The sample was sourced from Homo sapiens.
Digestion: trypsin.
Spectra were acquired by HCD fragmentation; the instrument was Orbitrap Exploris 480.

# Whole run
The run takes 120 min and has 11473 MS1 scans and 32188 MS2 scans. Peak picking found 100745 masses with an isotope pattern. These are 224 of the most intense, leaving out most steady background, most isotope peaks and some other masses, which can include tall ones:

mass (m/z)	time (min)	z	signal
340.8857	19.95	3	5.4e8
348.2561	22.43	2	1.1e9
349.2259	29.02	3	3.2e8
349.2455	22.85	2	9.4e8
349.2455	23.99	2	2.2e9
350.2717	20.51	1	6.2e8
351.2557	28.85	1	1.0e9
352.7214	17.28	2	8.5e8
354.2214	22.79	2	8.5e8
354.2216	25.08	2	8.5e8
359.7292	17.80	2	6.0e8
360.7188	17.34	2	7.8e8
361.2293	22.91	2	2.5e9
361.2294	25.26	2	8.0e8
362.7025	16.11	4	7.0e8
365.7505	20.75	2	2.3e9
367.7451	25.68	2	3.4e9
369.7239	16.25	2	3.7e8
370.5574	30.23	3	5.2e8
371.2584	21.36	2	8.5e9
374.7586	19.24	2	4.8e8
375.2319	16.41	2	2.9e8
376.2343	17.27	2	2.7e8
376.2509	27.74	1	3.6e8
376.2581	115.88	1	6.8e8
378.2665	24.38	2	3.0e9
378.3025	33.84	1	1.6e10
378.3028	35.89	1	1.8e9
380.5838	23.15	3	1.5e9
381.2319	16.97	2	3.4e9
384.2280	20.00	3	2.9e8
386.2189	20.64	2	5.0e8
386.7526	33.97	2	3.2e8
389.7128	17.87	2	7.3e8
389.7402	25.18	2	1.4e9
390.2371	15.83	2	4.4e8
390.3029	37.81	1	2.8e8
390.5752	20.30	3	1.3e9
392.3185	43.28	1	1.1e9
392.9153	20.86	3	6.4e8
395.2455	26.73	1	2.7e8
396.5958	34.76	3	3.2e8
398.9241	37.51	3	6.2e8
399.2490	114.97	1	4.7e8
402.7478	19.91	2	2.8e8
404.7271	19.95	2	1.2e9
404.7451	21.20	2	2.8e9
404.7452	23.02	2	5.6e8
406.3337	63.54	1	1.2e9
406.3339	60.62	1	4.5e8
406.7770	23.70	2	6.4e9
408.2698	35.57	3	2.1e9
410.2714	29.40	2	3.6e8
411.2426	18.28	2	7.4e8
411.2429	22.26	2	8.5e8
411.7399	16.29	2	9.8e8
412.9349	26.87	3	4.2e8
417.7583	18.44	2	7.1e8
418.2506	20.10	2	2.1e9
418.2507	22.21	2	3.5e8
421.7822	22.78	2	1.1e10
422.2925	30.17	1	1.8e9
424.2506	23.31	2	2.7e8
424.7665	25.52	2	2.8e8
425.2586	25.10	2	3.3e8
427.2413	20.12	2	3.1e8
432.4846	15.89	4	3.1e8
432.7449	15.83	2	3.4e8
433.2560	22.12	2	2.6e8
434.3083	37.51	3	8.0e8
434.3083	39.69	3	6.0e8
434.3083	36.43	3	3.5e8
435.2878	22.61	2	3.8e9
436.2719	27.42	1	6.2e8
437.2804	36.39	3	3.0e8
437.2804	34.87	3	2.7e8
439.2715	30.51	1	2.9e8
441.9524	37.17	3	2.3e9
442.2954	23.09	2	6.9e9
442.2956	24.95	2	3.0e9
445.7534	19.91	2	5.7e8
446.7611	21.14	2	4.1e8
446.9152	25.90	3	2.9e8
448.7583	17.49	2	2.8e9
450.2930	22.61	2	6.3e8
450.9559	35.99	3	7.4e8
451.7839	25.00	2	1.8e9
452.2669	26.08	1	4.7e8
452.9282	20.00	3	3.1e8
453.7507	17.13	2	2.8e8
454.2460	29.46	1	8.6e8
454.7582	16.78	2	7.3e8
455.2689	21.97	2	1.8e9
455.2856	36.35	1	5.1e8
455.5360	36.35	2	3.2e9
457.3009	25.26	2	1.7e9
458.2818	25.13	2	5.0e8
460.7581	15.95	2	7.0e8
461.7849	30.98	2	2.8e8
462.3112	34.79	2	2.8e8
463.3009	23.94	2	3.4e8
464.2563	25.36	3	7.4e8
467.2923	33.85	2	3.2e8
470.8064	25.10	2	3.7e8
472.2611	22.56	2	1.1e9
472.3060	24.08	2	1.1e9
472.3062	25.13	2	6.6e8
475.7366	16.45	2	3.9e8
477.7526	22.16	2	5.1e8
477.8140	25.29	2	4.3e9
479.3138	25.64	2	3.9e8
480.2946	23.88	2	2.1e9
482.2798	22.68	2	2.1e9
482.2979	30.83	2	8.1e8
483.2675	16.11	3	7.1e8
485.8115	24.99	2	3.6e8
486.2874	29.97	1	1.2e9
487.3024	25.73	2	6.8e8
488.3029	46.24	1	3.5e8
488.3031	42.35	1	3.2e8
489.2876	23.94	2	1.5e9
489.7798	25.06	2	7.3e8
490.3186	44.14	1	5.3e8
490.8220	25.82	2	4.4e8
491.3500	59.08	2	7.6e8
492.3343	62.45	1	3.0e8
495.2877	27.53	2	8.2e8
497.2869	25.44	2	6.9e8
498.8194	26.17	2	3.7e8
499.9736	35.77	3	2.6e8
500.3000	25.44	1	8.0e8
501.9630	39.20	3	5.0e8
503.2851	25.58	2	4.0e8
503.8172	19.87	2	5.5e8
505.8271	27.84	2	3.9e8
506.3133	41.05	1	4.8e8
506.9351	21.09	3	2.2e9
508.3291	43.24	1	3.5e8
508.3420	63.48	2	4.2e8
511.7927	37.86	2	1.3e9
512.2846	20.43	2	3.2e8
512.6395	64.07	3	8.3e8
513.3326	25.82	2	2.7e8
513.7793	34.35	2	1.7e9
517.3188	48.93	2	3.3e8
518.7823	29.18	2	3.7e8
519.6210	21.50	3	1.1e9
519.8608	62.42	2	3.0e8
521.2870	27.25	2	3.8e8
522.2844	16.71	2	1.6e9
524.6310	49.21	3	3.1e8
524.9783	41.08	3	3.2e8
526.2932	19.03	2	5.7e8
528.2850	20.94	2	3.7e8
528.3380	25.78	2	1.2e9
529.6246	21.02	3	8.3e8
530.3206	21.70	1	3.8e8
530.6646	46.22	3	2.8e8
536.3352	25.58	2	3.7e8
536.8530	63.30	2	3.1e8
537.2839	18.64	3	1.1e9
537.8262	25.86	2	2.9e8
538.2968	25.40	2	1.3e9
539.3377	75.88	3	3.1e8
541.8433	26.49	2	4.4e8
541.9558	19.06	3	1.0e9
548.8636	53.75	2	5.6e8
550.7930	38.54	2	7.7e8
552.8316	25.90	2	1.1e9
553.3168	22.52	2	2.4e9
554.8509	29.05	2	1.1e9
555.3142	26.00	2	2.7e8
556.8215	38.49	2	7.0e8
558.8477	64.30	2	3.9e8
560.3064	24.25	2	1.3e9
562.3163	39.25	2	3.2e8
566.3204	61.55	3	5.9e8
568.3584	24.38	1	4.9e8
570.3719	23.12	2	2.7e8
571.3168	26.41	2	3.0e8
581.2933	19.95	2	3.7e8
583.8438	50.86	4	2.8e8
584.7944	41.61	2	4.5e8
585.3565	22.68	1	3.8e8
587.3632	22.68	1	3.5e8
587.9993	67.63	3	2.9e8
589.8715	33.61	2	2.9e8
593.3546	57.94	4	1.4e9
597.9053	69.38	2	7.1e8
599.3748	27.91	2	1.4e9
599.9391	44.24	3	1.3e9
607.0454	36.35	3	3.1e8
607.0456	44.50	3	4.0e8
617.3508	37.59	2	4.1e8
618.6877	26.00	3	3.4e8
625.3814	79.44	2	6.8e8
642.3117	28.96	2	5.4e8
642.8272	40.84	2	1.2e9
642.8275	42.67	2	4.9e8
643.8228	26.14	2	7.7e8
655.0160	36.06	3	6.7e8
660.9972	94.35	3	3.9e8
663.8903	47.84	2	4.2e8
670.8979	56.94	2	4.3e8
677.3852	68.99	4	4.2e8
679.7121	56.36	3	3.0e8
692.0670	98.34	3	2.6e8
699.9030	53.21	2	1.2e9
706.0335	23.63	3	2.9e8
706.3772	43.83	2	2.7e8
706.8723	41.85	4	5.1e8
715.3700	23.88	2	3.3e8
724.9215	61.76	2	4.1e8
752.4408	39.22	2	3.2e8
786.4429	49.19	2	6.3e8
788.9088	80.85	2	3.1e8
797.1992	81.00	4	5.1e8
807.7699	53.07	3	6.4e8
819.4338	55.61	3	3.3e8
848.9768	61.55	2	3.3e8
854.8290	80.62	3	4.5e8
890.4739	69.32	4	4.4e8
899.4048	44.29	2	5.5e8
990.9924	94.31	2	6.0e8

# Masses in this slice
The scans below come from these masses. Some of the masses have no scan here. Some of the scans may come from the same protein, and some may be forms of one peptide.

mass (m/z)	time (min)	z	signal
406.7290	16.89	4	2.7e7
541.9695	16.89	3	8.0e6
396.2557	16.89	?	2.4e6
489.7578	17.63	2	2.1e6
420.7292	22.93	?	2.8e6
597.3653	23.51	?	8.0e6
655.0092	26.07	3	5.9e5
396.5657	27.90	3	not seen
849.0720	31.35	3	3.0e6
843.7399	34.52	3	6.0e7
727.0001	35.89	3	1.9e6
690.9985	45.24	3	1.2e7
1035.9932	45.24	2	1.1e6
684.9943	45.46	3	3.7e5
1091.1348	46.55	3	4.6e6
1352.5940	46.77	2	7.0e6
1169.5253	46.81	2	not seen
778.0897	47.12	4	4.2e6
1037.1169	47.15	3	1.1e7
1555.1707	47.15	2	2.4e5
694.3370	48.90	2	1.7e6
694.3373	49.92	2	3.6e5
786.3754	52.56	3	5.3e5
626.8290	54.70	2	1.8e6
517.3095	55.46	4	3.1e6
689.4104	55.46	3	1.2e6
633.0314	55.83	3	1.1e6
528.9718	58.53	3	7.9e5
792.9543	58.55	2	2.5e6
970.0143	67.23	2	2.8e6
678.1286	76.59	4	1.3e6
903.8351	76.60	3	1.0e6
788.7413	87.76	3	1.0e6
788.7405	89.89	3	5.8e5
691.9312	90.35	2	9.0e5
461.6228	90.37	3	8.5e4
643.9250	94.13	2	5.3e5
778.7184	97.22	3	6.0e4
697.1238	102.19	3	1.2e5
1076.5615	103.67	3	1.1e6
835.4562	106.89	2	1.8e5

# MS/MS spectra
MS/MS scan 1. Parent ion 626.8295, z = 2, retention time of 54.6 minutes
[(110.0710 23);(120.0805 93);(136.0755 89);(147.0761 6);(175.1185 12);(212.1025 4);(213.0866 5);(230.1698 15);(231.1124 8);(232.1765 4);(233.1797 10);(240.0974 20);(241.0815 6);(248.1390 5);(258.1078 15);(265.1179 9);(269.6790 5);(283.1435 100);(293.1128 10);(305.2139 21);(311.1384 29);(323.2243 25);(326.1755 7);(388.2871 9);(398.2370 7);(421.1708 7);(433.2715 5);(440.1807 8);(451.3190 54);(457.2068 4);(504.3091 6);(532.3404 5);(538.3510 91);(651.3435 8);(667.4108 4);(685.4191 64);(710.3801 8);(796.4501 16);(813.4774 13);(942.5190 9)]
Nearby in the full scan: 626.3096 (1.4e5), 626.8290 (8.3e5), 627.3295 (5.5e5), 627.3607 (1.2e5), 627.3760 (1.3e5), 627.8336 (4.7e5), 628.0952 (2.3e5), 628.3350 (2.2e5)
Peak assignments: 120.0805 (immonium F) | 136.0755 (immonium Y) | 240.0974 (int. EQ-H2O) | 258.1078 (int. EQ) | 265.1179 (int. YE-CO) | 283.1435 (a2) | 293.1128 (int. YE) | 305.2139 (intact tag) | 311.1384 (b2) | 398.2370 (y4-H2O^2) | 421.1708 (int. YEQ) | 440.1807 (b3) | 451.3190 (y1) | 538.3510 (y2) | 667.4108 (y3-H2O) | 685.4191 (y3) | 796.4501 (y4-NH3) | 813.4774 (y4) | 942.5190 (y5)
Proposed sequence: FYEQFSK(+304.21)
Conf.: 0.98
Competing matches: -
Source protein: Heat shock protein HSP 90-alpha (HSP90AA1, P07900)

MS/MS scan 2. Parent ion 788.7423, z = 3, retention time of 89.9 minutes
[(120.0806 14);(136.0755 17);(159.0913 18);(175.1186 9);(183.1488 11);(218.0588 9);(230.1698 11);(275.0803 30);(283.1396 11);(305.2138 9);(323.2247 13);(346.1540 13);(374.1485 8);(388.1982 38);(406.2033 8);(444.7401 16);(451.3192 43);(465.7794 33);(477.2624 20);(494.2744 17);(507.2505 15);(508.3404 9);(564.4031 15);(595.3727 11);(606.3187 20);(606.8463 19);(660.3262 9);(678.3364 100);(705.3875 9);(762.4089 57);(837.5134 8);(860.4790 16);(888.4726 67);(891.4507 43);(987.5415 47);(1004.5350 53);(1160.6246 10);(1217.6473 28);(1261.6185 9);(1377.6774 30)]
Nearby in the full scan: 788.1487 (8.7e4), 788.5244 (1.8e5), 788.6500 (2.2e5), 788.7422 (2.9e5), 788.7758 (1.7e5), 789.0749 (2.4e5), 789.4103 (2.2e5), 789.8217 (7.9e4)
Peak assignments: 175.1186 (y1) | 218.0588 (int. C(+57.02)G) | 275.0803 (int. C(+57.02)GG) | 305.2138 (intact tag) | 374.1485 (int. VC(+57.02)GG) | 406.2033 (y4) | 477.2624 (b2) | 507.2505 (y5) | 606.3187 (y6) | 660.3262 (b5-H2O) | 678.3364 (b5) | 705.3875 (y7) | 762.4089 (y8) | 860.4790 (a7) | 888.4726 (b7) | 891.4507 (y9) | 987.5415 (b8) | 1004.5350 (y10) | 1160.6246 (y12) | 1217.6473 (y13) | 1261.6185 (b11) | 1377.6774 (y14)
Proposed sequence: (+304.21)-GDSGGPLVC(+57.02)GGVLEGVVTSGSR
Conf.: 0.99
Competing matches: -
Source protein: Complement factor D (CFD, P00746)

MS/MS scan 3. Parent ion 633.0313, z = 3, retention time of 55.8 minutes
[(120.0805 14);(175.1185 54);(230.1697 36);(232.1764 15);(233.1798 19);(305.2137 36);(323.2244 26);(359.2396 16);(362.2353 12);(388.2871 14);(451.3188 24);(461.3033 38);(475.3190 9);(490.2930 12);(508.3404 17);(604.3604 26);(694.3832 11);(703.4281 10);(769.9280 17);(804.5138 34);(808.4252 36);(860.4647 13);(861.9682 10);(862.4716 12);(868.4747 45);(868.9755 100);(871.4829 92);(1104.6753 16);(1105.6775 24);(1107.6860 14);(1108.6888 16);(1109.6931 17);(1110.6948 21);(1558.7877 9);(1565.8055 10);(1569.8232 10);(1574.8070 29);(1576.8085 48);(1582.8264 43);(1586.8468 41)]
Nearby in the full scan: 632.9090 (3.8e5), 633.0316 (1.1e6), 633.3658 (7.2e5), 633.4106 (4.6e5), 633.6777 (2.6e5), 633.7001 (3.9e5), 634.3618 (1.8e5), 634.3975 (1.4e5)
Peak assignments: 175.1185 (y1) | 305.2137 (intact tag) | 359.2396 (y3) | 362.2353 (b1) | 475.3190 (b2) | 604.3604 (b3) | 703.4281 (b4) | 769.9280 (b8^2)
Proposed sequence: (+304.21)-GLEVNK(+304.21)C(+57.02)EIAR
Conf.: 0.90
Competing matches: -
Source protein: Coronin-1A (CORO1A, P31146)

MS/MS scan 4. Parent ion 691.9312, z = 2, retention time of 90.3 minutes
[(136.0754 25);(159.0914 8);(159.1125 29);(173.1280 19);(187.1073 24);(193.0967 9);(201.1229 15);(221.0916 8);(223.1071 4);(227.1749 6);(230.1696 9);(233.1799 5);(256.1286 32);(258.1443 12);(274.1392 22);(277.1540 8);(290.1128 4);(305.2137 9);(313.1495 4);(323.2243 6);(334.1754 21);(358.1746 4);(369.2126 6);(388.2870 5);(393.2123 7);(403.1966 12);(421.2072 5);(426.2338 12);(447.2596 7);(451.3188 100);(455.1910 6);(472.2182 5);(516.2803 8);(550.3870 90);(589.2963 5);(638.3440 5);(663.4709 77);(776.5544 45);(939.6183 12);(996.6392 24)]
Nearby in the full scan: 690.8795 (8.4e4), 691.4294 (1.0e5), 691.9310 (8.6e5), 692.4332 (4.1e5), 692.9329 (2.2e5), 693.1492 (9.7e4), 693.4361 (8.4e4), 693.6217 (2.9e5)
Peak assignments: 136.0754 (immonium Y) | 159.1125 (a2) | 173.1280 (int. SI-CO) | 187.1073 (b2) | 193.0967 (int. GY-CO) | 201.1229 (int. SI) | 221.0916 (int. GY) | 227.1749 (int. LL) | 256.1286 (b3-H2O) | 258.1443 (int. SIG) | 274.1392 (b3) | 277.1540 (int. YL) | 305.2137 (intact tag) | 334.1754 (int. IGY) | 369.2126 (b4-H2O) | 421.2072 (int. SIGY) | 426.2338 (b5-H2O) | 447.2596 (int. IGYL) | 451.3188 (y1) | 550.3870 (y2) | 589.2963 (b6-H2O) | 663.4709 (y3) | 776.5544 (y4) | 939.6183 (y5) | 996.6392 (y6)
Proposed sequence: SVSIGYLLVK(+304.21)
Conf.: 0.99
Competing matches: -
Source protein: Collagen alpha-2(IV) chain (COL4A2, P08572)

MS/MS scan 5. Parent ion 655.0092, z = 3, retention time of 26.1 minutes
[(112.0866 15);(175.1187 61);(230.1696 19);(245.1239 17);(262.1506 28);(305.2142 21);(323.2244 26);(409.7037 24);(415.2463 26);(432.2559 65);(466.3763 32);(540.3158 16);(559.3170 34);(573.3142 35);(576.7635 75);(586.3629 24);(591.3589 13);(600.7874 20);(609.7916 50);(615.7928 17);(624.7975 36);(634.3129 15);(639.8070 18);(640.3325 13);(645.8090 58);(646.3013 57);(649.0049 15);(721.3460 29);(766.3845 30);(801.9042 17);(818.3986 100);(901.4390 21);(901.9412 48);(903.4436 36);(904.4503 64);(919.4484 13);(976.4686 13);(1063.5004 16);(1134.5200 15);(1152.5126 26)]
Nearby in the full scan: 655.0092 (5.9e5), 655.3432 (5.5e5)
Peak assignments: 112.0866 (immonium R-NH3) | 175.1187 (y1) | 245.1239 (y2-NH3) | 262.1506 (y2) | 305.2142 (intact tag) | 409.7037 (y8^2) | 415.2463 (b5^2) | 432.2559 (y4) | 573.3142 (b9^2) | 586.3629 (b3-NH3) | 634.3129 (y6) | 649.0049 (precursor-H2O^3) | 721.3460 (y7) | 766.3845 (b13^2) | 801.9042 (b14^2) | 818.3986 (y8) | 901.4390 (y9-H2O) | 919.4484 (y9) | 976.4686 (y10) | 1063.5004 (y11)
Proposed sequence: (+304.21)-RAAPEASGTPSSDAVSR
Conf.: 0.99
Competing matches: -
Source protein: Coronin-1A (CORO1A, P31146)

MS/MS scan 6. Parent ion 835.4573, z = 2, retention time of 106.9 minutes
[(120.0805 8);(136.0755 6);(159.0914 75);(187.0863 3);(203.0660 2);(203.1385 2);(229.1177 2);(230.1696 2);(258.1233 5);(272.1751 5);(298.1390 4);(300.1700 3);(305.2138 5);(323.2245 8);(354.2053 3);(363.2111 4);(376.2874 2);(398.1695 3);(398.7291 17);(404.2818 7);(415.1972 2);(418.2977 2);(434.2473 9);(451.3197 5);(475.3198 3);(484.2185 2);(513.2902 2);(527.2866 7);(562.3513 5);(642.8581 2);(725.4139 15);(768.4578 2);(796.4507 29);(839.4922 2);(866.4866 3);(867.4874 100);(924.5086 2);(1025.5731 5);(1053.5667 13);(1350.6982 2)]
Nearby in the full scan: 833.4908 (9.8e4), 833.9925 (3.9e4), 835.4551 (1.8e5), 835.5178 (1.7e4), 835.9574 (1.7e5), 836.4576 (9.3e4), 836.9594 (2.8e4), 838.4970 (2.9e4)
Peak assignments: 136.0755 (immonium Y) | 159.0914 (immonium W) | 203.0660 (int. DS) | 203.1385 (y2) | 229.1177 (int. ID) | 258.1233 (int. AW) | 272.1751 (int. WI-CO) | 300.1700 (int. WI) | 305.2138 (intact tag) | 376.2874 (a1) | 404.2818 (b1) | 415.1972 (int. WID) | 475.3198 (b2) | 562.3513 (b3) | 725.4139 (b4) | 768.4578 (a5) | 796.4507 (b5) | 839.4922 (a6) | 867.4874 (b6) | 1025.5731 (a7) | 1053.5667 (b7) | 1350.6982 (b10-H2O)
Proposed sequence: (+304.21)-VASYAAWIDSVLA
Conf.: 0.99
Competing matches: -
Source protein: Complement factor D (CFD, P00746)

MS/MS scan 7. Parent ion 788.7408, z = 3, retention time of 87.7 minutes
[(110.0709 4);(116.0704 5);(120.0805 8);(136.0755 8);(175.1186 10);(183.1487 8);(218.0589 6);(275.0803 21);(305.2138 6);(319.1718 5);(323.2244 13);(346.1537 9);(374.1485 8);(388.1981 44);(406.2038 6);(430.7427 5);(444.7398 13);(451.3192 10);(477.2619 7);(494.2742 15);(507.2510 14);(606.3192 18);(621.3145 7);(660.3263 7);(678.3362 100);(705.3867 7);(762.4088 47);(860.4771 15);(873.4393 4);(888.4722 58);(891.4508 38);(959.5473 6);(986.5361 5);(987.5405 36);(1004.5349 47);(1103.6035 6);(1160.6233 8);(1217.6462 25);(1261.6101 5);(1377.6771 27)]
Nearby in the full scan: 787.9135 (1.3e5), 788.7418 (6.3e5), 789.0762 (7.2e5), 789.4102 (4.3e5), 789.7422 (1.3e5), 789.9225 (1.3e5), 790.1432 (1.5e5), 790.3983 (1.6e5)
Same precursor as scan 2, but 2 min earlier. The peaks in common include scan 2's y6, y7, y8, y9, y10, y12, y13 and y14.
Peak assignments: 175.1186 (y1) | 218.0589 (int. C(+57.02)G) | 275.0803 (int. C(+57.02)GG) | 305.2138 (intact tag) | 319.1718 (y3) | 374.1485 (int. VC(+57.02)GG) | 406.2038 (y4) | 477.2619 (b2) | 507.2510 (y5) | 606.3192 (y6) | 621.3145 (b4) | 660.3263 (b5-H2O) | 678.3362 (b5) | 705.3867 (y7) | 762.4088 (y8) | 860.4771 (a7) | 873.4393 (y9-H2O) | 888.4722 (b7) | 891.4508 (y9) | 959.5473 (a8) | 987.5405 (b8) | 1004.5349 (y10) | 1103.6035 (y11) | 1160.6233 (y12) | 1217.6462 (y13) | 1261.6101 (b11) | 1377.6771 (y14)
Proposed sequence: (+304.21)-GDSGGPLVC(+57.02)GGVLEGVVTSGSR
Conf.: 0.99
Competing matches: -
Source protein: Complement factor D (CFD, P00746)

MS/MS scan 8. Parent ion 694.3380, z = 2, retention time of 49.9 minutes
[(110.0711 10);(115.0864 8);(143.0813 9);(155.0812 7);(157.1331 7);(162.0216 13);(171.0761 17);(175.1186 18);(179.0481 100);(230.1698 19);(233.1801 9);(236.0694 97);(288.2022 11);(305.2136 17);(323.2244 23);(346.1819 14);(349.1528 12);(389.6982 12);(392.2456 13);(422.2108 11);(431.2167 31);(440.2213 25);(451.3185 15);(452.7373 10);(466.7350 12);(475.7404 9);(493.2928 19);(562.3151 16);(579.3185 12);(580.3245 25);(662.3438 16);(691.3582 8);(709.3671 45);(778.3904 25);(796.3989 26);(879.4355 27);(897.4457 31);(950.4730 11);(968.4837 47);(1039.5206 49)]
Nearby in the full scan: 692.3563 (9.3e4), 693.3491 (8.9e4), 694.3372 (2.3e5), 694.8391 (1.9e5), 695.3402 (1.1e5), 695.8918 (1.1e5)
Peak assignments: 115.0864 (int. AA-CO) | 143.0813 (int. AA) | 179.0481 (y1) | 236.0694 (y2) | 305.2136 (intact tag) | 349.1528 (y3) | 392.2456 (b1) | 493.2928 (b2) | 562.3151 (b3-H2O) | 580.3245 (b3) | 691.3582 (b4-H2O) | 709.3671 (b4) | 778.3904 (b5-H2O) | 796.3989 (b5) | 879.4355 (b6-H2O) | 897.4457 (b6) | 950.4730 (b7-H2O) | 968.4837 (b7) | 1039.5206 (b8)
Proposed sequence: (+304.21)-STSESTAALGC(+57.02)
Conf.: 0.99
Competing matches: -
Source protein: Immunoglobulin heavy constant gamma 2 (IGHG2, P01859) (or a close relative)

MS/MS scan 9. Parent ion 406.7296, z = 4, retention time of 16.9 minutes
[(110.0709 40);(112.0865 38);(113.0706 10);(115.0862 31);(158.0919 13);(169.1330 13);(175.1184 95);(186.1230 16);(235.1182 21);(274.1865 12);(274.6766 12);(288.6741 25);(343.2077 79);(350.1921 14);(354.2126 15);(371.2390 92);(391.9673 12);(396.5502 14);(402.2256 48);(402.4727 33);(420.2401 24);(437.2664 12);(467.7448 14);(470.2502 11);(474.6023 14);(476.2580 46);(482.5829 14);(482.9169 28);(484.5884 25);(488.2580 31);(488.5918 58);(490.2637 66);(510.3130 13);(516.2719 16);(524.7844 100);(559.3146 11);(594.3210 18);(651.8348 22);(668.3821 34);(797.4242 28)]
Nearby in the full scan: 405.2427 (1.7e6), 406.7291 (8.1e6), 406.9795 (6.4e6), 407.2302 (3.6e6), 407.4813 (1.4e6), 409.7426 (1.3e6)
Peak assignments: 110.0709 (immonium H) | 112.0865 (immonium R-NH3) | 158.0919 (y1-NH3) | 175.1184 (y1) | 186.1230 (y3^2) | 235.1182 (int. PH) | 274.1865 (y2) | 288.6741 (b2^2) | 343.2077 (y6^2) | 350.1921 (y9^3) | 354.2126 (y3-NH3) | 371.2390 (y3) | 402.2256 (y10^3) | 402.4727 (precursor-NH3^4) | 420.2401 (b1) | 467.7448 (y8-NH3^2) | 470.2502 (b5^2) | 476.2580 (y8^2) | 510.3130 (y4-NH3) | 516.2719 (y9-NH3^2) | 524.7844 (y9^2) | 559.3146 (b2-NH3) | 594.3210 (y10-NH3^2) | 668.3821 (y6-NH3) | 797.4242 (y7-NH3)
Proposed sequence: (+304.21)-DRPHEGTRPVR
Conf.: 0.99
Competing matches: -
Source protein: Coronin-1A (CORO1A, P31146)

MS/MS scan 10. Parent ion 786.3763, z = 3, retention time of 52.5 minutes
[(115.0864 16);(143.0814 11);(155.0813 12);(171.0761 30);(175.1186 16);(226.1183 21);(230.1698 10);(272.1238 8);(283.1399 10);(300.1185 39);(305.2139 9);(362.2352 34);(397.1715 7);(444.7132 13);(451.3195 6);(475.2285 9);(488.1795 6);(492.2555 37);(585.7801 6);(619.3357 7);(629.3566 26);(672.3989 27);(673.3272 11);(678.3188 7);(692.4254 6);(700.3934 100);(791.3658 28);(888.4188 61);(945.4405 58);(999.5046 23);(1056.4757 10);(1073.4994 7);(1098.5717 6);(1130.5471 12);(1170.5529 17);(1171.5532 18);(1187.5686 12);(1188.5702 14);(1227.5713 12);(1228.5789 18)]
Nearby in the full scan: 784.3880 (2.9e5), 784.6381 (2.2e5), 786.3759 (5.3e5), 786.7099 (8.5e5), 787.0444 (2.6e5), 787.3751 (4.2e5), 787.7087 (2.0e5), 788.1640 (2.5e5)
Peak assignments: 143.0814 (int. P(+15.99)G-CO) | 155.0813 (int. GP) | 171.0761 (int. P(+15.99)G) | 175.1186 (y1) | 226.1183 (int. PQ) | 283.1399 (int. GPQ) | 300.1185 (int. P(+15.99)GE) | 305.2139 (intact tag) | 362.2352 (b1) | 397.1715 (int. PP(+15.99)GE) | 444.7132 (y8^2) | 475.2285 (y4-NH3) | 488.1795 (int. P(+15.99)GEMG) | 492.2555 (y4) | 585.7801 (y11^2) | 629.3566 (b4) | 672.3989 (a5) | 678.3188 (y6) | 700.3934 (b5) | 791.3658 (y7) | 888.4188 (y8) | 945.4405 (y9) | 999.5046 (b8) | 1056.4757 (y10-NH3) | 1073.4994 (y10) | 1130.5471 (b9) | 1170.5529 (y11) | 1171.5532 (y11+i) | 1187.5686 (b10) | 1188.5702 (b10+i) | 1227.5713 (y12) | 1228.5789 (y12+i)
Proposed sequence: (+304.21)-GPP(+15.99)GAP(+15.99)GEMGPQGPP(+15.99)GEP(+15.99)GFR
Conf.: 0.70
Competing matches: -
Source protein: Collagen alpha-2(IV) chain (COL4A2, P08572), if the peptide is right

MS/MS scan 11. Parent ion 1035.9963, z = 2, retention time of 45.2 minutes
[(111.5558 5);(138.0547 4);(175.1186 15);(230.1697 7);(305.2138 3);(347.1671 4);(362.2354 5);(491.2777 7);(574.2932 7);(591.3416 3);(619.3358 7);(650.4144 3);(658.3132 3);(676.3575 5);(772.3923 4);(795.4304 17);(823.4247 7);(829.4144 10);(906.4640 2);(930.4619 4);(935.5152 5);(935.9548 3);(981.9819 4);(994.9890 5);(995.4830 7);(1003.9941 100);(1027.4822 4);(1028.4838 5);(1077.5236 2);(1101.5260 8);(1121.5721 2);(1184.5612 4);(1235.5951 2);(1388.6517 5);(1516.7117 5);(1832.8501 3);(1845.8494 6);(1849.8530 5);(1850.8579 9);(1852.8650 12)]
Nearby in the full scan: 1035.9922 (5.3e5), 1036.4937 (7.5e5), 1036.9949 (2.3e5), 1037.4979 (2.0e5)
Peak assignments: 175.1186 (y1) | 305.2138 (intact tag) | 347.1671 (y3) | 362.2354 (b1) | 491.2777 (b2) | 574.2932 (y6) | 591.3416 (a3) | 619.3358 (b3) | 658.3132 (y7-NH3) | 676.3575 (b4) | 772.3923 (y8) | 795.4304 (a5) | 823.4247 (b5) | 829.4144 (y9) | 906.4640 (b6-CH4SO) | 930.4619 (y10) | 1003.9941 (precursor-CH4SO^2) | 1027.4822 (b7) | 1028.4838 (b7+i) | 1077.5236 (b8-CH4SO) | 1101.5260 (y12) | 1184.5612 (y13-CH4SO) | 1235.5951 (b10-CH4SO) | 1388.6517 (y15-CH4SO) | 1516.7117 (y16-CH4SO)
Proposed sequence: (+304.21)-GEQGFM(+15.99)GNTGPTGAVGDR
Conf.: 0.99
Competing matches: -
Source protein: Collagen alpha-2(IV) chain (COL4A2, P08572)

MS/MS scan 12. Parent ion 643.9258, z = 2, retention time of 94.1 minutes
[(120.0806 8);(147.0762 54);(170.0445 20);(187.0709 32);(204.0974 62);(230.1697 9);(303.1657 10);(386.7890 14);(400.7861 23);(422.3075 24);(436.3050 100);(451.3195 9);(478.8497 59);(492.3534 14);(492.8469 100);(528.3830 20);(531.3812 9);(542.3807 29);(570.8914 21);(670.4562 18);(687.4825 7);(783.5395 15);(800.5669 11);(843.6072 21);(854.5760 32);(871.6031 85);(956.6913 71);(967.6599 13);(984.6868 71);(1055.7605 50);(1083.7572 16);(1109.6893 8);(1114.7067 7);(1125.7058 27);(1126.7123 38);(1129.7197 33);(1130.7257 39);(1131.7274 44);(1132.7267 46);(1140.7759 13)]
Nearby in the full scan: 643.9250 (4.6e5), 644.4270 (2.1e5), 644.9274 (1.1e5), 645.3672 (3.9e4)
Peak assignments: 147.0762 (y1) | 187.0709 (y2-NH3) | 204.0974 (y2) | 303.1657 (y3) | 400.7861 (b4^2) | 436.3050 (b5^2) | 492.8469 (b6^2) | 542.3807 (b7^2) | 570.8914 (b8^2) | 670.4562 (b3-NH3) | 687.4825 (b3) | 783.5395 (b4-NH3) | 800.5669 (b4) | 843.6072 (a5) | 854.5760 (b5-NH3) | 871.6031 (b5) | 956.6913 (a6) | 967.6599 (b6-NH3) | 984.6868 (b6) | 1055.7605 (a7) | 1083.7572 (b7) | 1140.7759 (b8)
Proposed sequence: (+304.21)-RLLLAIVGQ
Conf.: 0.99
Competing matches: -
Source protein: Annexin A7 (ANXA7, P20073)

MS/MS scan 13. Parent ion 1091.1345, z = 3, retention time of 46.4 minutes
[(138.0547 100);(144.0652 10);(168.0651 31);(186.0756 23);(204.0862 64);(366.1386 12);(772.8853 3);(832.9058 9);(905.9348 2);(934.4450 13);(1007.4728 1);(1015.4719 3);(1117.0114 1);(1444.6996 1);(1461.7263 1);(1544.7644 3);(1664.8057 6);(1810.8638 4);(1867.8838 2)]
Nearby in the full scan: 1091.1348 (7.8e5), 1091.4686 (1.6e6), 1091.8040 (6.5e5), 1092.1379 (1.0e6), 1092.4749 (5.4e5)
Peak assignments: no assignments
Proposed sequence: unidentified

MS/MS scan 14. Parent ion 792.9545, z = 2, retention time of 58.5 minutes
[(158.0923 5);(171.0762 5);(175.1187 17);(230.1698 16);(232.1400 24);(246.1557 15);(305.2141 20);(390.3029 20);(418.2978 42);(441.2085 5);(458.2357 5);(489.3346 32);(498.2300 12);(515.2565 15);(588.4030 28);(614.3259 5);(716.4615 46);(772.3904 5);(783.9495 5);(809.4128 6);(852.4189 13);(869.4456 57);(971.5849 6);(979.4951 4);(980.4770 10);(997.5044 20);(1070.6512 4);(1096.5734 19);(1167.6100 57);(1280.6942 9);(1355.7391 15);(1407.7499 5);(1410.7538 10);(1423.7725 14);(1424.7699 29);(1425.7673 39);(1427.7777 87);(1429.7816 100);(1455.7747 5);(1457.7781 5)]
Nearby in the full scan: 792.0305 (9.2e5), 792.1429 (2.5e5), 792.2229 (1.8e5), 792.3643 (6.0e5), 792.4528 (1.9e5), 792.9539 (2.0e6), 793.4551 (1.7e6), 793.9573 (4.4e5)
Peak assignments: 158.0923 (y1-NH3) | 175.1187 (y1) | 232.1400 (y2) | 305.2141 (intact tag) | 390.3029 (a1) | 418.2978 (b1) | 441.2085 (y4-NH3) | 458.2357 (y4) | 489.3346 (b2) | 498.2300 (y5-NH3) | 515.2565 (y5) | 588.4030 (b3) | 614.3259 (y6) | 716.4615 (b4) | 772.3904 (y8) | 783.9495 (precursor-H2O^2) | 852.4189 (y9-NH3) | 869.4456 (y9) | 971.5849 (b7) | 979.4951 (y10-H2O) | 980.4770 (y10-NH3) | 997.5044 (y10) | 1070.6512 (b8) | 1096.5734 (y11) | 1167.6100 (y12)
Proposed sequence: (+304.21)-IAVQPGTVGPQ(+0.98)GR
Conf.: 0.98
Competing matches: -
Source protein: Collagen alpha-2(IV) chain (COL4A2, P08572)

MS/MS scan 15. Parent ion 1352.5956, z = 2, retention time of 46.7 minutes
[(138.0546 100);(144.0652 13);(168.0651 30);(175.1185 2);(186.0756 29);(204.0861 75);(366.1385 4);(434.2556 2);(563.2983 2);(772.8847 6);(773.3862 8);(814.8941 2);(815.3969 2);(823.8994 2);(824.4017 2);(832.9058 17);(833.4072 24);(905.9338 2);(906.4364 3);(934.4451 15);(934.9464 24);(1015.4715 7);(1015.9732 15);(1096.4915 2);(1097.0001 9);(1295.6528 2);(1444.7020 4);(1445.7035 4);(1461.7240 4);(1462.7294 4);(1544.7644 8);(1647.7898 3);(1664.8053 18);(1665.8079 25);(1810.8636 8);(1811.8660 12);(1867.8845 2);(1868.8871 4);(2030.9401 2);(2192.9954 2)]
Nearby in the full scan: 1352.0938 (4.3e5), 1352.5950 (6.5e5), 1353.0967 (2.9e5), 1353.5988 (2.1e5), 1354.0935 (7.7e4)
Peak assignments: 138.0546 (oxonium HexNAc fragment) | 144.0652 (oxonium HexNAc fragment) | 168.0651 (oxonium HexNAc-2H2O) | 175.1185 (y1) | 186.0756 (oxonium HexNAc-H2O) | 204.0861 (oxonium HexNAc) | 366.1385 (oxonium HexHexNAc) | 434.2556 (b1) | 563.2983 (b2) | 832.9058 (Y1^2) | 833.4072 (Y1^2+i) | 905.9338 (Y1+Fuc^2) | 906.4364 (Y1+Fuc^2+i) | 934.4451 (b5-H2O) | 1015.4715 (Y3^2) | 1015.9732 (Y3^2+i) | 1096.4915 (Y4^2) | 1097.0001 (Y4^2+i) | 1461.7240 (Y0) | 1462.7294 (Y0+i) | 1664.8053 (Y1) | 1665.8079 (Y1+i) | 1810.8636 (Y1+Fuc) | 1811.8660 (Y1+Fuc+i) | 1867.8845 (Y2) | 1868.8871 (Y2+i)
Proposed sequence: (+304.21)-EEQFN(+1241.45)STFR as its M+1 isotope
Conf.: 0.90
Competing matches: -
Source protein: Immunoglobulin heavy constant gamma 2 (IGHG2, P01859)

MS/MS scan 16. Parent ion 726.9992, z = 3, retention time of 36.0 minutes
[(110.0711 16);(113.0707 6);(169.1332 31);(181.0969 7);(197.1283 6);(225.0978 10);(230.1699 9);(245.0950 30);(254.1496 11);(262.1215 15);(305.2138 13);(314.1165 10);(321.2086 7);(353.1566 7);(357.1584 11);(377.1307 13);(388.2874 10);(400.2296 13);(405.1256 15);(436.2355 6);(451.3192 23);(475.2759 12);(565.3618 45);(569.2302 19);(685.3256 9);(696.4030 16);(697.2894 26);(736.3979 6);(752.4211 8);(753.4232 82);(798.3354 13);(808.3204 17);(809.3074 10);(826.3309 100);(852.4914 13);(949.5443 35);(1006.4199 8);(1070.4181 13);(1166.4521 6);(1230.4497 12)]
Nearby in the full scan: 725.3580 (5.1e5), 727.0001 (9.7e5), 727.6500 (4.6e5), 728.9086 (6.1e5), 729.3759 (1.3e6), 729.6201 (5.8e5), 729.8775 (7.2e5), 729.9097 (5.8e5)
Peak assignments: 110.0711 (immonium H) | 169.1332 (int. PV-CO) | 197.1283 (int. PV) | 225.0978 (b2) | 245.0950 (int. PM(+15.99)) | 254.1496 (int. PVG) | 305.2138 (intact tag) | 353.1566 (b3) | 357.1584 (int. C(+57.02)PV) | 405.1256 (int. PM(+15.99)C(+57.02)) | 451.3192 (y1) | 475.2759 (y6^2) | 565.3618 (y2) | 569.2302 (b5) | 696.4030 (y3) | 697.2894 (b6) | 736.3979 (y4-NH3) | 753.4232 (y4) | 798.3354 (a7) | 808.3204 (b7-H2O) | 809.3074 (b7-NH3) | 826.3309 (b7) | 852.4914 (y5) | 949.5443 (y6) | 1006.4199 (b9-CH4SO) | 1070.4181 (b9) | 1166.4521 (b10-CH4SO) | 1230.4497 (b10)
Proposed sequence: HSQTDQEPM(+15.99)C(+57.02)PVGMNK(+304.21)
Conf.: 0.55
Competing matches: HSQTDQEP(+15.99)MC(+57.02)PVGMNK(+304.21) (0.40)
The doubt is over which residue is modified.
Source protein: Collagen alpha-2(IV) chain (COL4A2, P08572)

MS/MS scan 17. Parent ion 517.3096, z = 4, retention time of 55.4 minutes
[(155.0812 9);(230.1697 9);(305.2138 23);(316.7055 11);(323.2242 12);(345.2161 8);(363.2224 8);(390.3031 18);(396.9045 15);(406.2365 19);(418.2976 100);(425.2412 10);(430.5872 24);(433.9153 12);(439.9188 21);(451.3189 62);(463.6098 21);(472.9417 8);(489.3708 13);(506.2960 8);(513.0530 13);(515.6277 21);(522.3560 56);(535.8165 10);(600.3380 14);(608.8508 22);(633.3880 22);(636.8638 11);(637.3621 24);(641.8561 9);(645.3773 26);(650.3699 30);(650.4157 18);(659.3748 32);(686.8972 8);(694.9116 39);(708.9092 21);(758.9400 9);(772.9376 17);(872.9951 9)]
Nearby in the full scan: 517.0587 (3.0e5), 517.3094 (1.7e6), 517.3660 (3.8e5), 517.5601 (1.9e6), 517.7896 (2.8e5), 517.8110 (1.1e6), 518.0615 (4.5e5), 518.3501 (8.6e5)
Peak assignments: 305.2138 (intact tag) | 345.2161 (b3^2) | 363.2224 (b6^3) | 406.2365 (b7^3) | 439.9188 (b8^3) | 451.3189 (y1) | 472.9417 (b9^3) | 513.0530 (precursor-NH3^4) | 515.6277 (b10^3) | 522.3560 (y2) | 535.8165 (b6-NH3^2) | 600.3380 (b7-NH3^2) | 608.8508 (b7^2) | 633.3880 (y3-NH3) | 650.3699 (b8-H2O^2) | 650.4157 (y3) | 659.3748 (b8^2) | 708.9092 (b9^2) | 772.9376 (b10^2)
Proposed sequence: (+304.21)-RLDRLEETVQAK(+304.21)
Conf.: 0.99
Competing matches: -
Source protein: Coronin-1A (CORO1A, P31146)

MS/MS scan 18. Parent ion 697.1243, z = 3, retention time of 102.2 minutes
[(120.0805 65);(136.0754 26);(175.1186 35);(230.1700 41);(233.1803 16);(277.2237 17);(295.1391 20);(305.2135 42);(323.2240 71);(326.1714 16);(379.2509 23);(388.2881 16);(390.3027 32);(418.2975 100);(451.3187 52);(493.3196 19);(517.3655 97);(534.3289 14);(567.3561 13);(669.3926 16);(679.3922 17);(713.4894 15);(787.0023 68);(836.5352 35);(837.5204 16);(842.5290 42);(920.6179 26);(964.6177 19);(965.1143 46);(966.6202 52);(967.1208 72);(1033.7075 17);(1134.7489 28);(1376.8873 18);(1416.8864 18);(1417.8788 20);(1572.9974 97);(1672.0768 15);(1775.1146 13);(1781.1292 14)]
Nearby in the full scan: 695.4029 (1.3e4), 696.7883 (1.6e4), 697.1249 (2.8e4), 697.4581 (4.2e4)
Peak assignments: 175.1186 (y1) | 305.2135 (intact tag) | 326.1714 (int. PVE) | 390.3027 (a1) | 418.2975 (b1) | 517.3655 (b2) | 713.4894 (b4) | 787.0023 (y11^2) | 836.5352 (y12^2) | 842.5290 (b5) | 920.6179 (y5) | 1033.7075 (y6) | 1134.7489 (y7) | 1376.8873 (y9) | 1572.9974 (y11) | 1672.0768 (y12)
Proposed sequence: (+304.21)-IVPVEITISLLK(+304.21)R
Conf.: 0.99
Competing matches: -
Source protein: UMP-CMP kinase (CMPK1, P30085)

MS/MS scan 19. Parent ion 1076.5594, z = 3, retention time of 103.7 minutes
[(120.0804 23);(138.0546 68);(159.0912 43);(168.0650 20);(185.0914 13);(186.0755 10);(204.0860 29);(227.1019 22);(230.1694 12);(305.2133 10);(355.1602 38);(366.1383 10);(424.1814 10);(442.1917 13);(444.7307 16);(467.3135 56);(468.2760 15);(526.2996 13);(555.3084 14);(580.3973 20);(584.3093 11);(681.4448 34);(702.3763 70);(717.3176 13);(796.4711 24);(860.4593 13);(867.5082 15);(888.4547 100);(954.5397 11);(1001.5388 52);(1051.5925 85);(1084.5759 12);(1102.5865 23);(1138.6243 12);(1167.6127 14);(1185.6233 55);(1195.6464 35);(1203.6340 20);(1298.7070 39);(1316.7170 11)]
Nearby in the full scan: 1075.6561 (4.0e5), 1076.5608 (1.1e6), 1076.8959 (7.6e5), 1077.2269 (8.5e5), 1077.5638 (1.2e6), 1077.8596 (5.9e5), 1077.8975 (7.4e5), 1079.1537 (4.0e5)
Peak assignments: no assignments
Proposed sequence: unknown

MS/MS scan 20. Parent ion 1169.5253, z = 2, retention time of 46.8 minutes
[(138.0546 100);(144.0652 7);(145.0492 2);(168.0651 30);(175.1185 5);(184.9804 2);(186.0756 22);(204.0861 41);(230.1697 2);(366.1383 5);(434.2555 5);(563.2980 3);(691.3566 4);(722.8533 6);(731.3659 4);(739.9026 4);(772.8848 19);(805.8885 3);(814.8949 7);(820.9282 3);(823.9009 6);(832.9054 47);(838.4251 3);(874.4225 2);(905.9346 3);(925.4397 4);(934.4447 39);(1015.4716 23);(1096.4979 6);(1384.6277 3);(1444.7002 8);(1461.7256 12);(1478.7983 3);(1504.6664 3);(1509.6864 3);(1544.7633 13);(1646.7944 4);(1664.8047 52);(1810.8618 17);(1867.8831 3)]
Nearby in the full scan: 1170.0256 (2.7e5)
Peak assignments: 138.0546 (oxonium HexNAc fragment) | 144.0652 (oxonium HexNAc fragment) | 168.0651 (oxonium HexNAc-2H2O) | 175.1185 (y1) | 186.0756 (oxonium HexNAc-H2O) | 204.0861 (oxonium HexNAc) | 366.1383 (oxonium HexHexNAc) | 434.2555 (b1) | 563.2980 (b2) | 691.3566 (b3) | 731.3659 (Y0^2) | 832.9054 (Y1^2) | 838.4251 (b4) | 905.9346 (Y1+Fuc^2) | 1015.4716 (Y3^2) | 1096.4979 (Y4^2) | 1461.7256 (Y0) | 1664.8047 (Y1) | 1810.8618 (Y1+Fuc) | 1867.8831 (Y2)
Proposed sequence: (+304.21)-EEQFN(+876.32)STFR
Conf.: 0.90
Competing matches: -
Source protein: Immunoglobulin heavy constant gamma 2 (IGHG2, P01859)

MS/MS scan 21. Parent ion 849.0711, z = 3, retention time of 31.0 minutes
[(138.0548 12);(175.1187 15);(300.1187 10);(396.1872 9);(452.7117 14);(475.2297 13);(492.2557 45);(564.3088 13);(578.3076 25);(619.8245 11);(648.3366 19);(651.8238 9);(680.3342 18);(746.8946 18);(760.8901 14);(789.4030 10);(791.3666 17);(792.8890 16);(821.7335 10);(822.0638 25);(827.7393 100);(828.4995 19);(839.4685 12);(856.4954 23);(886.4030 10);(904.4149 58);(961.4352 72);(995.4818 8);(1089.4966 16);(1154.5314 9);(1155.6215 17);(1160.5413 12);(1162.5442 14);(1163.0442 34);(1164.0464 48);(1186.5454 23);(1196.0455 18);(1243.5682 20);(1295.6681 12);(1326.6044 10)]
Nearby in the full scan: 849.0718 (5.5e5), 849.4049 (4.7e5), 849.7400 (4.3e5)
Peak assignments: 175.1187 (y1) | 300.1187 (int. P(+15.99)GE) | 396.1872 (y7^2) | 452.7117 (y8^2) | 475.2297 (y4-NH3) | 492.2557 (y4) | 578.3076 (b9^2) | 651.8238 (b10^2) | 680.3342 (b11^2) | 791.3666 (y7) | 792.8890 (b13^2) | 827.7393 (precursor-CH4SO^3) | 828.4995 (a6) | 839.4685 (b6-NH3) | 856.4954 (b6) | 886.4030 (y8-H2O) | 904.4149 (y8) | 961.4352 (y9) | 1089.4966 (y10) | 1186.5454 (y11) | 1243.5682 (y12) | 1295.6681 (b11-CH4SO) | 1326.6044 (y13-CH4SO)
Proposed sequence: (+304.21)-RGPP(+15.99)GAP(+15.99)GEM(+15.99)GPQGP(+15.99)P(+15.99)GEP(+15.99)GFR
Conf.: 0.35
Competing matches: -
Source protein: Collagen alpha-2(IV) chain (COL4A2, P08572), if the peptide is right

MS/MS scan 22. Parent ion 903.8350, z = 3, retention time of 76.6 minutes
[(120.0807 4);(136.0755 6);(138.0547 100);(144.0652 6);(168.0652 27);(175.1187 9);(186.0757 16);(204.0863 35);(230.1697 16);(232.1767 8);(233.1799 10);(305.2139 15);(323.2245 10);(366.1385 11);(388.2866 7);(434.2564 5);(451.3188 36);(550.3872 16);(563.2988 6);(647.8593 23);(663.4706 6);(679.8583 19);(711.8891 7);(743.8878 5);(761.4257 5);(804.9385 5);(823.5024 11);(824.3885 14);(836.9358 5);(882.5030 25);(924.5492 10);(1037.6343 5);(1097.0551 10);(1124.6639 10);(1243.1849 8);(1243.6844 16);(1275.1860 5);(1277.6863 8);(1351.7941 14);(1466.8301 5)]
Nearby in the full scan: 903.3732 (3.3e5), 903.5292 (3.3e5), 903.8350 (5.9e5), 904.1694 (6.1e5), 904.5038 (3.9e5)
Peak assignments: 305.2139 (intact tag) | 434.2564 (b1) | 451.3188 (y1) | 550.3872 (y2) | 563.2988 (b2) | 663.4706 (y3) | 679.8583 (b6^2) | 743.8878 (b7^2) | 823.5024 (y4) | 836.9358 (b9^2) | 882.5030 (precursor-CH4SO^3) | 924.5492 (y5) | 1037.6343 (y6) | 1124.6639 (y7) | 1243.6844 (b5) | 1351.7941 (y9) | 1466.8301 (y10)
Proposed sequence: (+304.21)-EEM(+15.99)TK(+304.21)N(+0.98)QVSLTC(+57.02)LVK(+304.21)
Conf.: 0.98
Competing matches: -
Source protein: Immunoglobulin heavy constant gamma 2 (IGHG2, P01859) (or a close relative)

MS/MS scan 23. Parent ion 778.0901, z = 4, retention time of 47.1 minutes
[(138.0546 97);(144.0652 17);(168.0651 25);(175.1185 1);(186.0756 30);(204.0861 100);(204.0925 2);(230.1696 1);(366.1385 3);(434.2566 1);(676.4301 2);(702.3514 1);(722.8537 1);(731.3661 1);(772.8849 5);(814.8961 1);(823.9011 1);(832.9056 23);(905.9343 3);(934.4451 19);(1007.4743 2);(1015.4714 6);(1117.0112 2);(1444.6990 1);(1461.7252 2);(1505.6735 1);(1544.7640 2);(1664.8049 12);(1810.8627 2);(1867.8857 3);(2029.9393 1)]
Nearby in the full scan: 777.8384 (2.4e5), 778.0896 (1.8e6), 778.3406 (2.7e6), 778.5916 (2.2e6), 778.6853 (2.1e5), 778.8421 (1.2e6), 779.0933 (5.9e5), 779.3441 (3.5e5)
Peak assignments: 138.0546 (oxonium HexNAc fragment) | 144.0652 (oxonium HexNAc fragment) | 168.0651 (oxonium HexNAc-2H2O) | 175.1185 (y1) | 186.0756 (oxonium HexNAc-H2O) | 204.0861 (oxonium HexNAc) | 366.1385 (oxonium HexHexNAc) | 434.2566 (b1) | 731.3661 (Y0^2) | 832.9056 (Y1^2) | 905.9343 (Y1+Fuc^2) | 934.4451 (b5-H2O) | 1007.4743 (Y2+Fuc^2) | 1015.4714 (Y3^2) | 1461.7252 (Y0) | 1664.8049 (Y1) | 1810.8627 (Y1+Fuc) | 1867.8857 (Y2) | 2029.9393 (Y3)
Proposed sequence: (+304.21)-EEQFN(+1647.61)STFR
Conf.: 0.90
Competing matches: -
Source protein: Immunoglobulin heavy constant gamma 2 (IGHG2, P01859)

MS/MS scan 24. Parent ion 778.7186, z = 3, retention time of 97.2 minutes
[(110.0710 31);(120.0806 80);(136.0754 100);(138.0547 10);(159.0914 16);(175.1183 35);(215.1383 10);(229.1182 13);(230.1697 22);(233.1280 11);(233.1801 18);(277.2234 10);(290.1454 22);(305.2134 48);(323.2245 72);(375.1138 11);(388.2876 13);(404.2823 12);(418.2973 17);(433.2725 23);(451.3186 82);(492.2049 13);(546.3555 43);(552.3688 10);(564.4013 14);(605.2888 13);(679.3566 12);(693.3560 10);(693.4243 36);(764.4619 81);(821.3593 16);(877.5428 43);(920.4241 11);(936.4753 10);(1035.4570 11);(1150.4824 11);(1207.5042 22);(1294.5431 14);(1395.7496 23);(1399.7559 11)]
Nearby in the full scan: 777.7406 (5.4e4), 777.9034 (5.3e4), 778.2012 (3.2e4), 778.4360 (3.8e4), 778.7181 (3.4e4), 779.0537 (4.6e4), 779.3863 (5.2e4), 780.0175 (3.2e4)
Peak assignments: 120.0806 (immonium F) | 136.0754 (immonium Y) | 175.1183 (y1) | 229.1182 (int. DI) | 290.1454 (y2) | 305.2134 (intact tag) | 375.1138 (int. SGN(+0.98)D) | 433.2725 (b1) | 492.2049 (y4) | 546.3555 (b2) | 605.2888 (y5) | 693.4243 (b3) | 764.4619 (b4) | 821.3593 (y7) | 877.5428 (b5) | 920.4241 (y8) | 1035.4570 (y9) | 1150.4824 (y10) | 1207.5042 (y11) | 1294.5431 (y12)
Proposed sequence: (+304.21)-QLFALYSGN(+0.98)DVTDISDDR
Conf.: 0.99
Competing matches: -
Source protein: Haptoglobin-related protein (HPR, P00739)

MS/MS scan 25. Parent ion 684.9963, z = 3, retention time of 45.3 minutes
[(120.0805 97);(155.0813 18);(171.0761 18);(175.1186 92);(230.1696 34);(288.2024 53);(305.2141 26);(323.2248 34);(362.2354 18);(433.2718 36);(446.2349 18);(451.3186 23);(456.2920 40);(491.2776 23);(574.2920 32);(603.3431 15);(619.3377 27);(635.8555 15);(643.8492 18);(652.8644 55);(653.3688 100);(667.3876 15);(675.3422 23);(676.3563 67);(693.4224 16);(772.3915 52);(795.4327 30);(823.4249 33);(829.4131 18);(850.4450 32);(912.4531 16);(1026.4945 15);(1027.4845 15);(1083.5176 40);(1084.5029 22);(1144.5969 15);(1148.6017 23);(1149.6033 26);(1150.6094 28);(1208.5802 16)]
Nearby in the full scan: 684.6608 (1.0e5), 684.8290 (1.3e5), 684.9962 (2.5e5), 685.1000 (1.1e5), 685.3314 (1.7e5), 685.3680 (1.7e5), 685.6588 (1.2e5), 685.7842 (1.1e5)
Compared with scan 11, this peptide measures about 18.01 Da lighter. Shared peaks include that scan's b3, b4, b5, b7, y1, y6, y8 and y9. Shifted by that mass: that scan's y10 to 912.4531, y12 to 1083.5176.
Peak assignments: 120.0805 (immonium F) | 155.0813 (int. GP) | 175.1186 (y1) | 305.2141 (intact tag) | 362.2354 (b1) | 446.2349 (y4) | 491.2776 (b2) | 574.2920 (y6) | 619.3377 (b3) | 675.3422 (y7) | 676.3563 (b4) | 772.3915 (y8) | 795.4327 (a5) | 823.4249 (b5) | 829.4131 (y9) | 912.4531 (y10) | 1026.4945 (y11) | 1027.4845 (b7) | 1083.5176 (y12)
Proposed sequence: (+304.21)-GEQGFM(+15.99)GNT(-18.01)GPTGAVGDR
Conf.: 0.90
Competing matches: -
Source protein: Collagen alpha-2(IV) chain (COL4A2, P08572)

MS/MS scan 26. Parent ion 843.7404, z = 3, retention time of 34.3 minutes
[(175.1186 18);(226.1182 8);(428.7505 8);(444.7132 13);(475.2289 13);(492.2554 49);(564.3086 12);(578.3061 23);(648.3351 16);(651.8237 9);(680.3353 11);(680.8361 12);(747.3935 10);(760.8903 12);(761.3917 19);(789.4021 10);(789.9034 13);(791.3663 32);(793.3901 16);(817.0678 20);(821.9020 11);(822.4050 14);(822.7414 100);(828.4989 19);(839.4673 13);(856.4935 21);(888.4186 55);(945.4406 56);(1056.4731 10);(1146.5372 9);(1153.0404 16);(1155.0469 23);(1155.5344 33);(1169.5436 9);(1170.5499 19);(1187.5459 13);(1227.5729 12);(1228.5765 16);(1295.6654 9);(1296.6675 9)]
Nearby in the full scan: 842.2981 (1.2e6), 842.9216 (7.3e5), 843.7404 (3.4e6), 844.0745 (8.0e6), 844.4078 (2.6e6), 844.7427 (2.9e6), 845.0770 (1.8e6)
Peak assignments: 175.1186 (y1) | 226.1182 (int. PQ) | 428.7505 (b6^2) | 444.7132 (y8^2) | 475.2289 (y4-NH3) | 492.2554 (y4) | 578.3061 (b9^2) | 651.8237 (b10^2) | 680.3353 (b11^2) | 680.8361 (b11^2+i) | 791.3663 (y7) | 822.4050 (precursor-CH4SO^3) | 828.4989 (a6) | 839.4673 (b6-NH3) | 856.4935 (b6) | 888.4186 (y8) | 945.4406 (y9) | 1056.4731 (y10-NH3) | 1169.5436 (b21-NH3^2) | 1170.5499 (y11) | 1227.5729 (y12) | 1228.5765 (y12+i) | 1295.6654 (b11-CH4SO) | 1296.6675 (b11-CH4SO+i)
Proposed sequence: (+304.21)-RGPP(+15.99)GAP(+15.99)GEM(+15.99)GPQGPP(+15.99)GEP(+15.99)GFR
Conf.: 0.35
Competing matches: -
Source protein: Collagen alpha-2(IV) chain (COL4A2, P08572), if the peptide is right

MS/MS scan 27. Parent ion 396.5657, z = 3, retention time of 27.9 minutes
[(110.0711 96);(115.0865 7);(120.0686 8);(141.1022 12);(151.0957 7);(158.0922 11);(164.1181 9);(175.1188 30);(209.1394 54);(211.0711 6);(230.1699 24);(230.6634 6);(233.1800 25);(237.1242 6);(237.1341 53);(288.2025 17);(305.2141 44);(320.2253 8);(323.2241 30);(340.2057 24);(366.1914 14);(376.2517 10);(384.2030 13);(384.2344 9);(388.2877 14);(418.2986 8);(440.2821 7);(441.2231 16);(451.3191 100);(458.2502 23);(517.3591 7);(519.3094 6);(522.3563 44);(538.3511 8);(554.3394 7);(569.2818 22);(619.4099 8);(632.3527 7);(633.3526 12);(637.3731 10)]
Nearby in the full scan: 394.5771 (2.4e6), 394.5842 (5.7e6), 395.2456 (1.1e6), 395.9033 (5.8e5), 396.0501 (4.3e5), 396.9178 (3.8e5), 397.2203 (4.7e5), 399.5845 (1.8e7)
Peak assignments: 110.0711 (immonium H) | 209.1394 (a2) | 237.1341 (b2) | 305.2141 (intact tag) | 366.1914 (b3-H2O) | 384.2030 (b3) | 441.2231 (b4) | 451.3191 (y1) | 522.3563 (y2) | 569.2818 (b5) | 619.4099 (y3)
Proposed sequence: HVFGQPAK(+304.21)
Conf.: 0.99
Competing matches: -
Source protein: Coronin-1A (CORO1A, P31146)

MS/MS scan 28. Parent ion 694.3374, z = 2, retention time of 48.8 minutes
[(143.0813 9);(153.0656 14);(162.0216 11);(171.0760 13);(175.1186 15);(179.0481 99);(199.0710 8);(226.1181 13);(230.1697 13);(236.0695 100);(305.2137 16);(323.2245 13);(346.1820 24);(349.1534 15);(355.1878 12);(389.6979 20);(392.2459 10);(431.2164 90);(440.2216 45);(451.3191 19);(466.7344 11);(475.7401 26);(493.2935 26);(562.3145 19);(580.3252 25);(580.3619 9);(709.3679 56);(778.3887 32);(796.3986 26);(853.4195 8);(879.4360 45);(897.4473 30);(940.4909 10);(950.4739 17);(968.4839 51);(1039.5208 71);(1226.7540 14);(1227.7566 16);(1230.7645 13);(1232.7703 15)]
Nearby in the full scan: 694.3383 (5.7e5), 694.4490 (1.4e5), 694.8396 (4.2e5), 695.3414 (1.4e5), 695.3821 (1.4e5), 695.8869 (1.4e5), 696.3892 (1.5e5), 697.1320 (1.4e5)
The same precursor as scan 8. Shared peaks include that scan's b4, b5, b6, b7, b8, y1, y2 and y3.
Peak assignments: 143.0813 (int. AA) | 179.0481 (y1) | 236.0695 (y2) | 305.2137 (intact tag) | 349.1534 (y3) | 392.2459 (b1) | 493.2935 (b2) | 562.3145 (b3-H2O) | 580.3252 (b3) | 709.3679 (b4) | 778.3887 (b5-H2O) | 796.3986 (b5) | 879.4360 (b6-H2O) | 897.4473 (b6) | 940.4909 (a7) | 950.4739 (b7-H2O) | 968.4839 (b7) | 1039.5208 (b8)
Proposed sequence: (+304.21)-STSESTAALGC(+57.02)
Conf.: 0.99
Competing matches: -
Source protein: Immunoglobulin heavy constant gamma 2 (IGHG2, P01859) (or a close relative)

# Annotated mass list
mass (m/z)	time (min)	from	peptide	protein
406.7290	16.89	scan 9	(+304.21)-DRPHEGTRPVR	CORO1A
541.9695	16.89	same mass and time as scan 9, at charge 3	(+304.21)-DRPHEGTRPVR	CORO1A
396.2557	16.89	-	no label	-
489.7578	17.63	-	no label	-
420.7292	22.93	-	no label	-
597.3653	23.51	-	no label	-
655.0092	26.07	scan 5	(+304.21)-RAAPEASGTPSSDAVSR	CORO1A
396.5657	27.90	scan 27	HVFGQPAK(+304.21)	CORO1A
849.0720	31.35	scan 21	(+304.21)-RGPP(+15.99)GAP(+15.99)GEM(+15.99)GPQGP(+15.99)P(+15.99)GEP(+15.99)GFR (only a guess)	COL4A2, if the peptide is right
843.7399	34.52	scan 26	(+304.21)-RGPP(+15.99)GAP(+15.99)GEM(+15.99)GPQGPP(+15.99)GEP(+15.99)GFR (only a guess)	COL4A2, if the peptide is right
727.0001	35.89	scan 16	HSQTDQEPM(+15.99)C(+57.02)PVGMNK(+304.21) (site uncertain)	COL4A2
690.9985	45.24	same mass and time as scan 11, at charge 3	(+304.21)-GEQGFM(+15.99)GNTGPTGAVGDR	COL4A2
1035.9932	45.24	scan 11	(+304.21)-GEQGFM(+15.99)GNTGPTGAVGDR	COL4A2
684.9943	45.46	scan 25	(+304.21)-GEQGFM(+15.99)GNT(-18.01)GPTGAVGDR	COL4A2
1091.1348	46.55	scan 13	no label	-
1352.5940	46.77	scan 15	(+304.21)-EEQFN(+1241.45)STFR as its M+1 isotope	IGHG2
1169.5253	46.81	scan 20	(+304.21)-EEQFN(+876.32)STFR	IGHG2
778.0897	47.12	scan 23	(+304.21)-EEQFN(+1647.61)STFR	IGHG2
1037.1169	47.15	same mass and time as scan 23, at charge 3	(+304.21)-EEQFN(+1647.61)STFR	IGHG2
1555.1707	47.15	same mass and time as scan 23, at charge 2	(+304.21)-EEQFN(+1647.61)STFR	IGHG2
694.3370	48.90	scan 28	(+304.21)-STSESTAALGC(+57.02)	IGHG2 (or a close relative)
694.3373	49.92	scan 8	(+304.21)-STSESTAALGC(+57.02)	IGHG2 (or a close relative)
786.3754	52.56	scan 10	(+304.21)-GPP(+15.99)GAP(+15.99)GEMGPQGPP(+15.99)GEP(+15.99)GFR (uncertain)	COL4A2, if the peptide is right
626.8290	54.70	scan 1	FYEQFSK(+304.21)	HSP90AA1
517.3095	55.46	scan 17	(+304.21)-RLDRLEETVQAK(+304.21)	CORO1A
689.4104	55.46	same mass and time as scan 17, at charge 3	(+304.21)-RLDRLEETVQAK(+304.21)	CORO1A
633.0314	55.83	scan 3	(+304.21)-GLEVNK(+304.21)C(+57.02)EIAR	CORO1A
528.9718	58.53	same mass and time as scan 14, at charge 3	(+304.21)-IAVQPGTVGPQ(+0.98)GR	COL4A2
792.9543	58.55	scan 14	(+304.21)-IAVQPGTVGPQ(+0.98)GR	COL4A2
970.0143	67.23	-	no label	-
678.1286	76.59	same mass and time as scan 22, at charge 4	(+304.21)-EEM(+15.99)TK(+304.21)N(+0.98)QVSLTC(+57.02)LVK(+304.21)	IGHG2 (or a close relative)
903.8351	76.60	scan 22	(+304.21)-EEM(+15.99)TK(+304.21)N(+0.98)QVSLTC(+57.02)LVK(+304.21)	IGHG2 (or a close relative)
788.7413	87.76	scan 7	(+304.21)-GDSGGPLVC(+57.02)GGVLEGVVTSGSR	CFD
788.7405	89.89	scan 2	(+304.21)-GDSGGPLVC(+57.02)GGVLEGVVTSGSR	CFD
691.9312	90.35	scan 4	SVSIGYLLVK(+304.21)	COL4A2
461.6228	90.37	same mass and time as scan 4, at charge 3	SVSIGYLLVK(+304.21)	COL4A2
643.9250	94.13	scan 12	(+304.21)-RLLLAIVGQ	ANXA7
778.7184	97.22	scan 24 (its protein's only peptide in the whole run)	(+304.21)-QLFALYSGN(+0.98)DVTDISDDR	HPR (rests on one peptide)
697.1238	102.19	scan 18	(+304.21)-IVPVEITISLLK(+304.21)R	CMPK1
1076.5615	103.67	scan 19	no label	-
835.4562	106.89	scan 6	(+304.21)-VASYAAWIDSVLA	CFD

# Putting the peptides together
- Scans 2, 6 and 7: 2 peptides of Complement factor D (CFD, P00746). These scans cover residues 206-227 and 241-253 of its 253 residues.
- Scans 3, 5, 9, 17 and 27: 5 peptides of Coronin-1A (CORO1A, P31146). These scans cover residues 13-20, 215-225, 326-336, 416-432 and 450-461 of its 461 residues.
- Scans 4, 11, 14, 16 and 25: 4 peptides of Collagen alpha-2(IV) chain (COL4A2, P08572). These scans cover residues 1350-1367, 1397-1409 and 1485-1510 of its 1712 residues. Scans 10, 21 and 26 may belong here too.
- Scans 8, 15, 20, 22, 23 and 28: 3 peptides of Immunoglobulin heavy constant gamma 2 (IGHG2, P01859). These scans cover residues 17-27, 172-180 and 235-249 of its 395 residues. 2 of the peptides could also come from a close relative.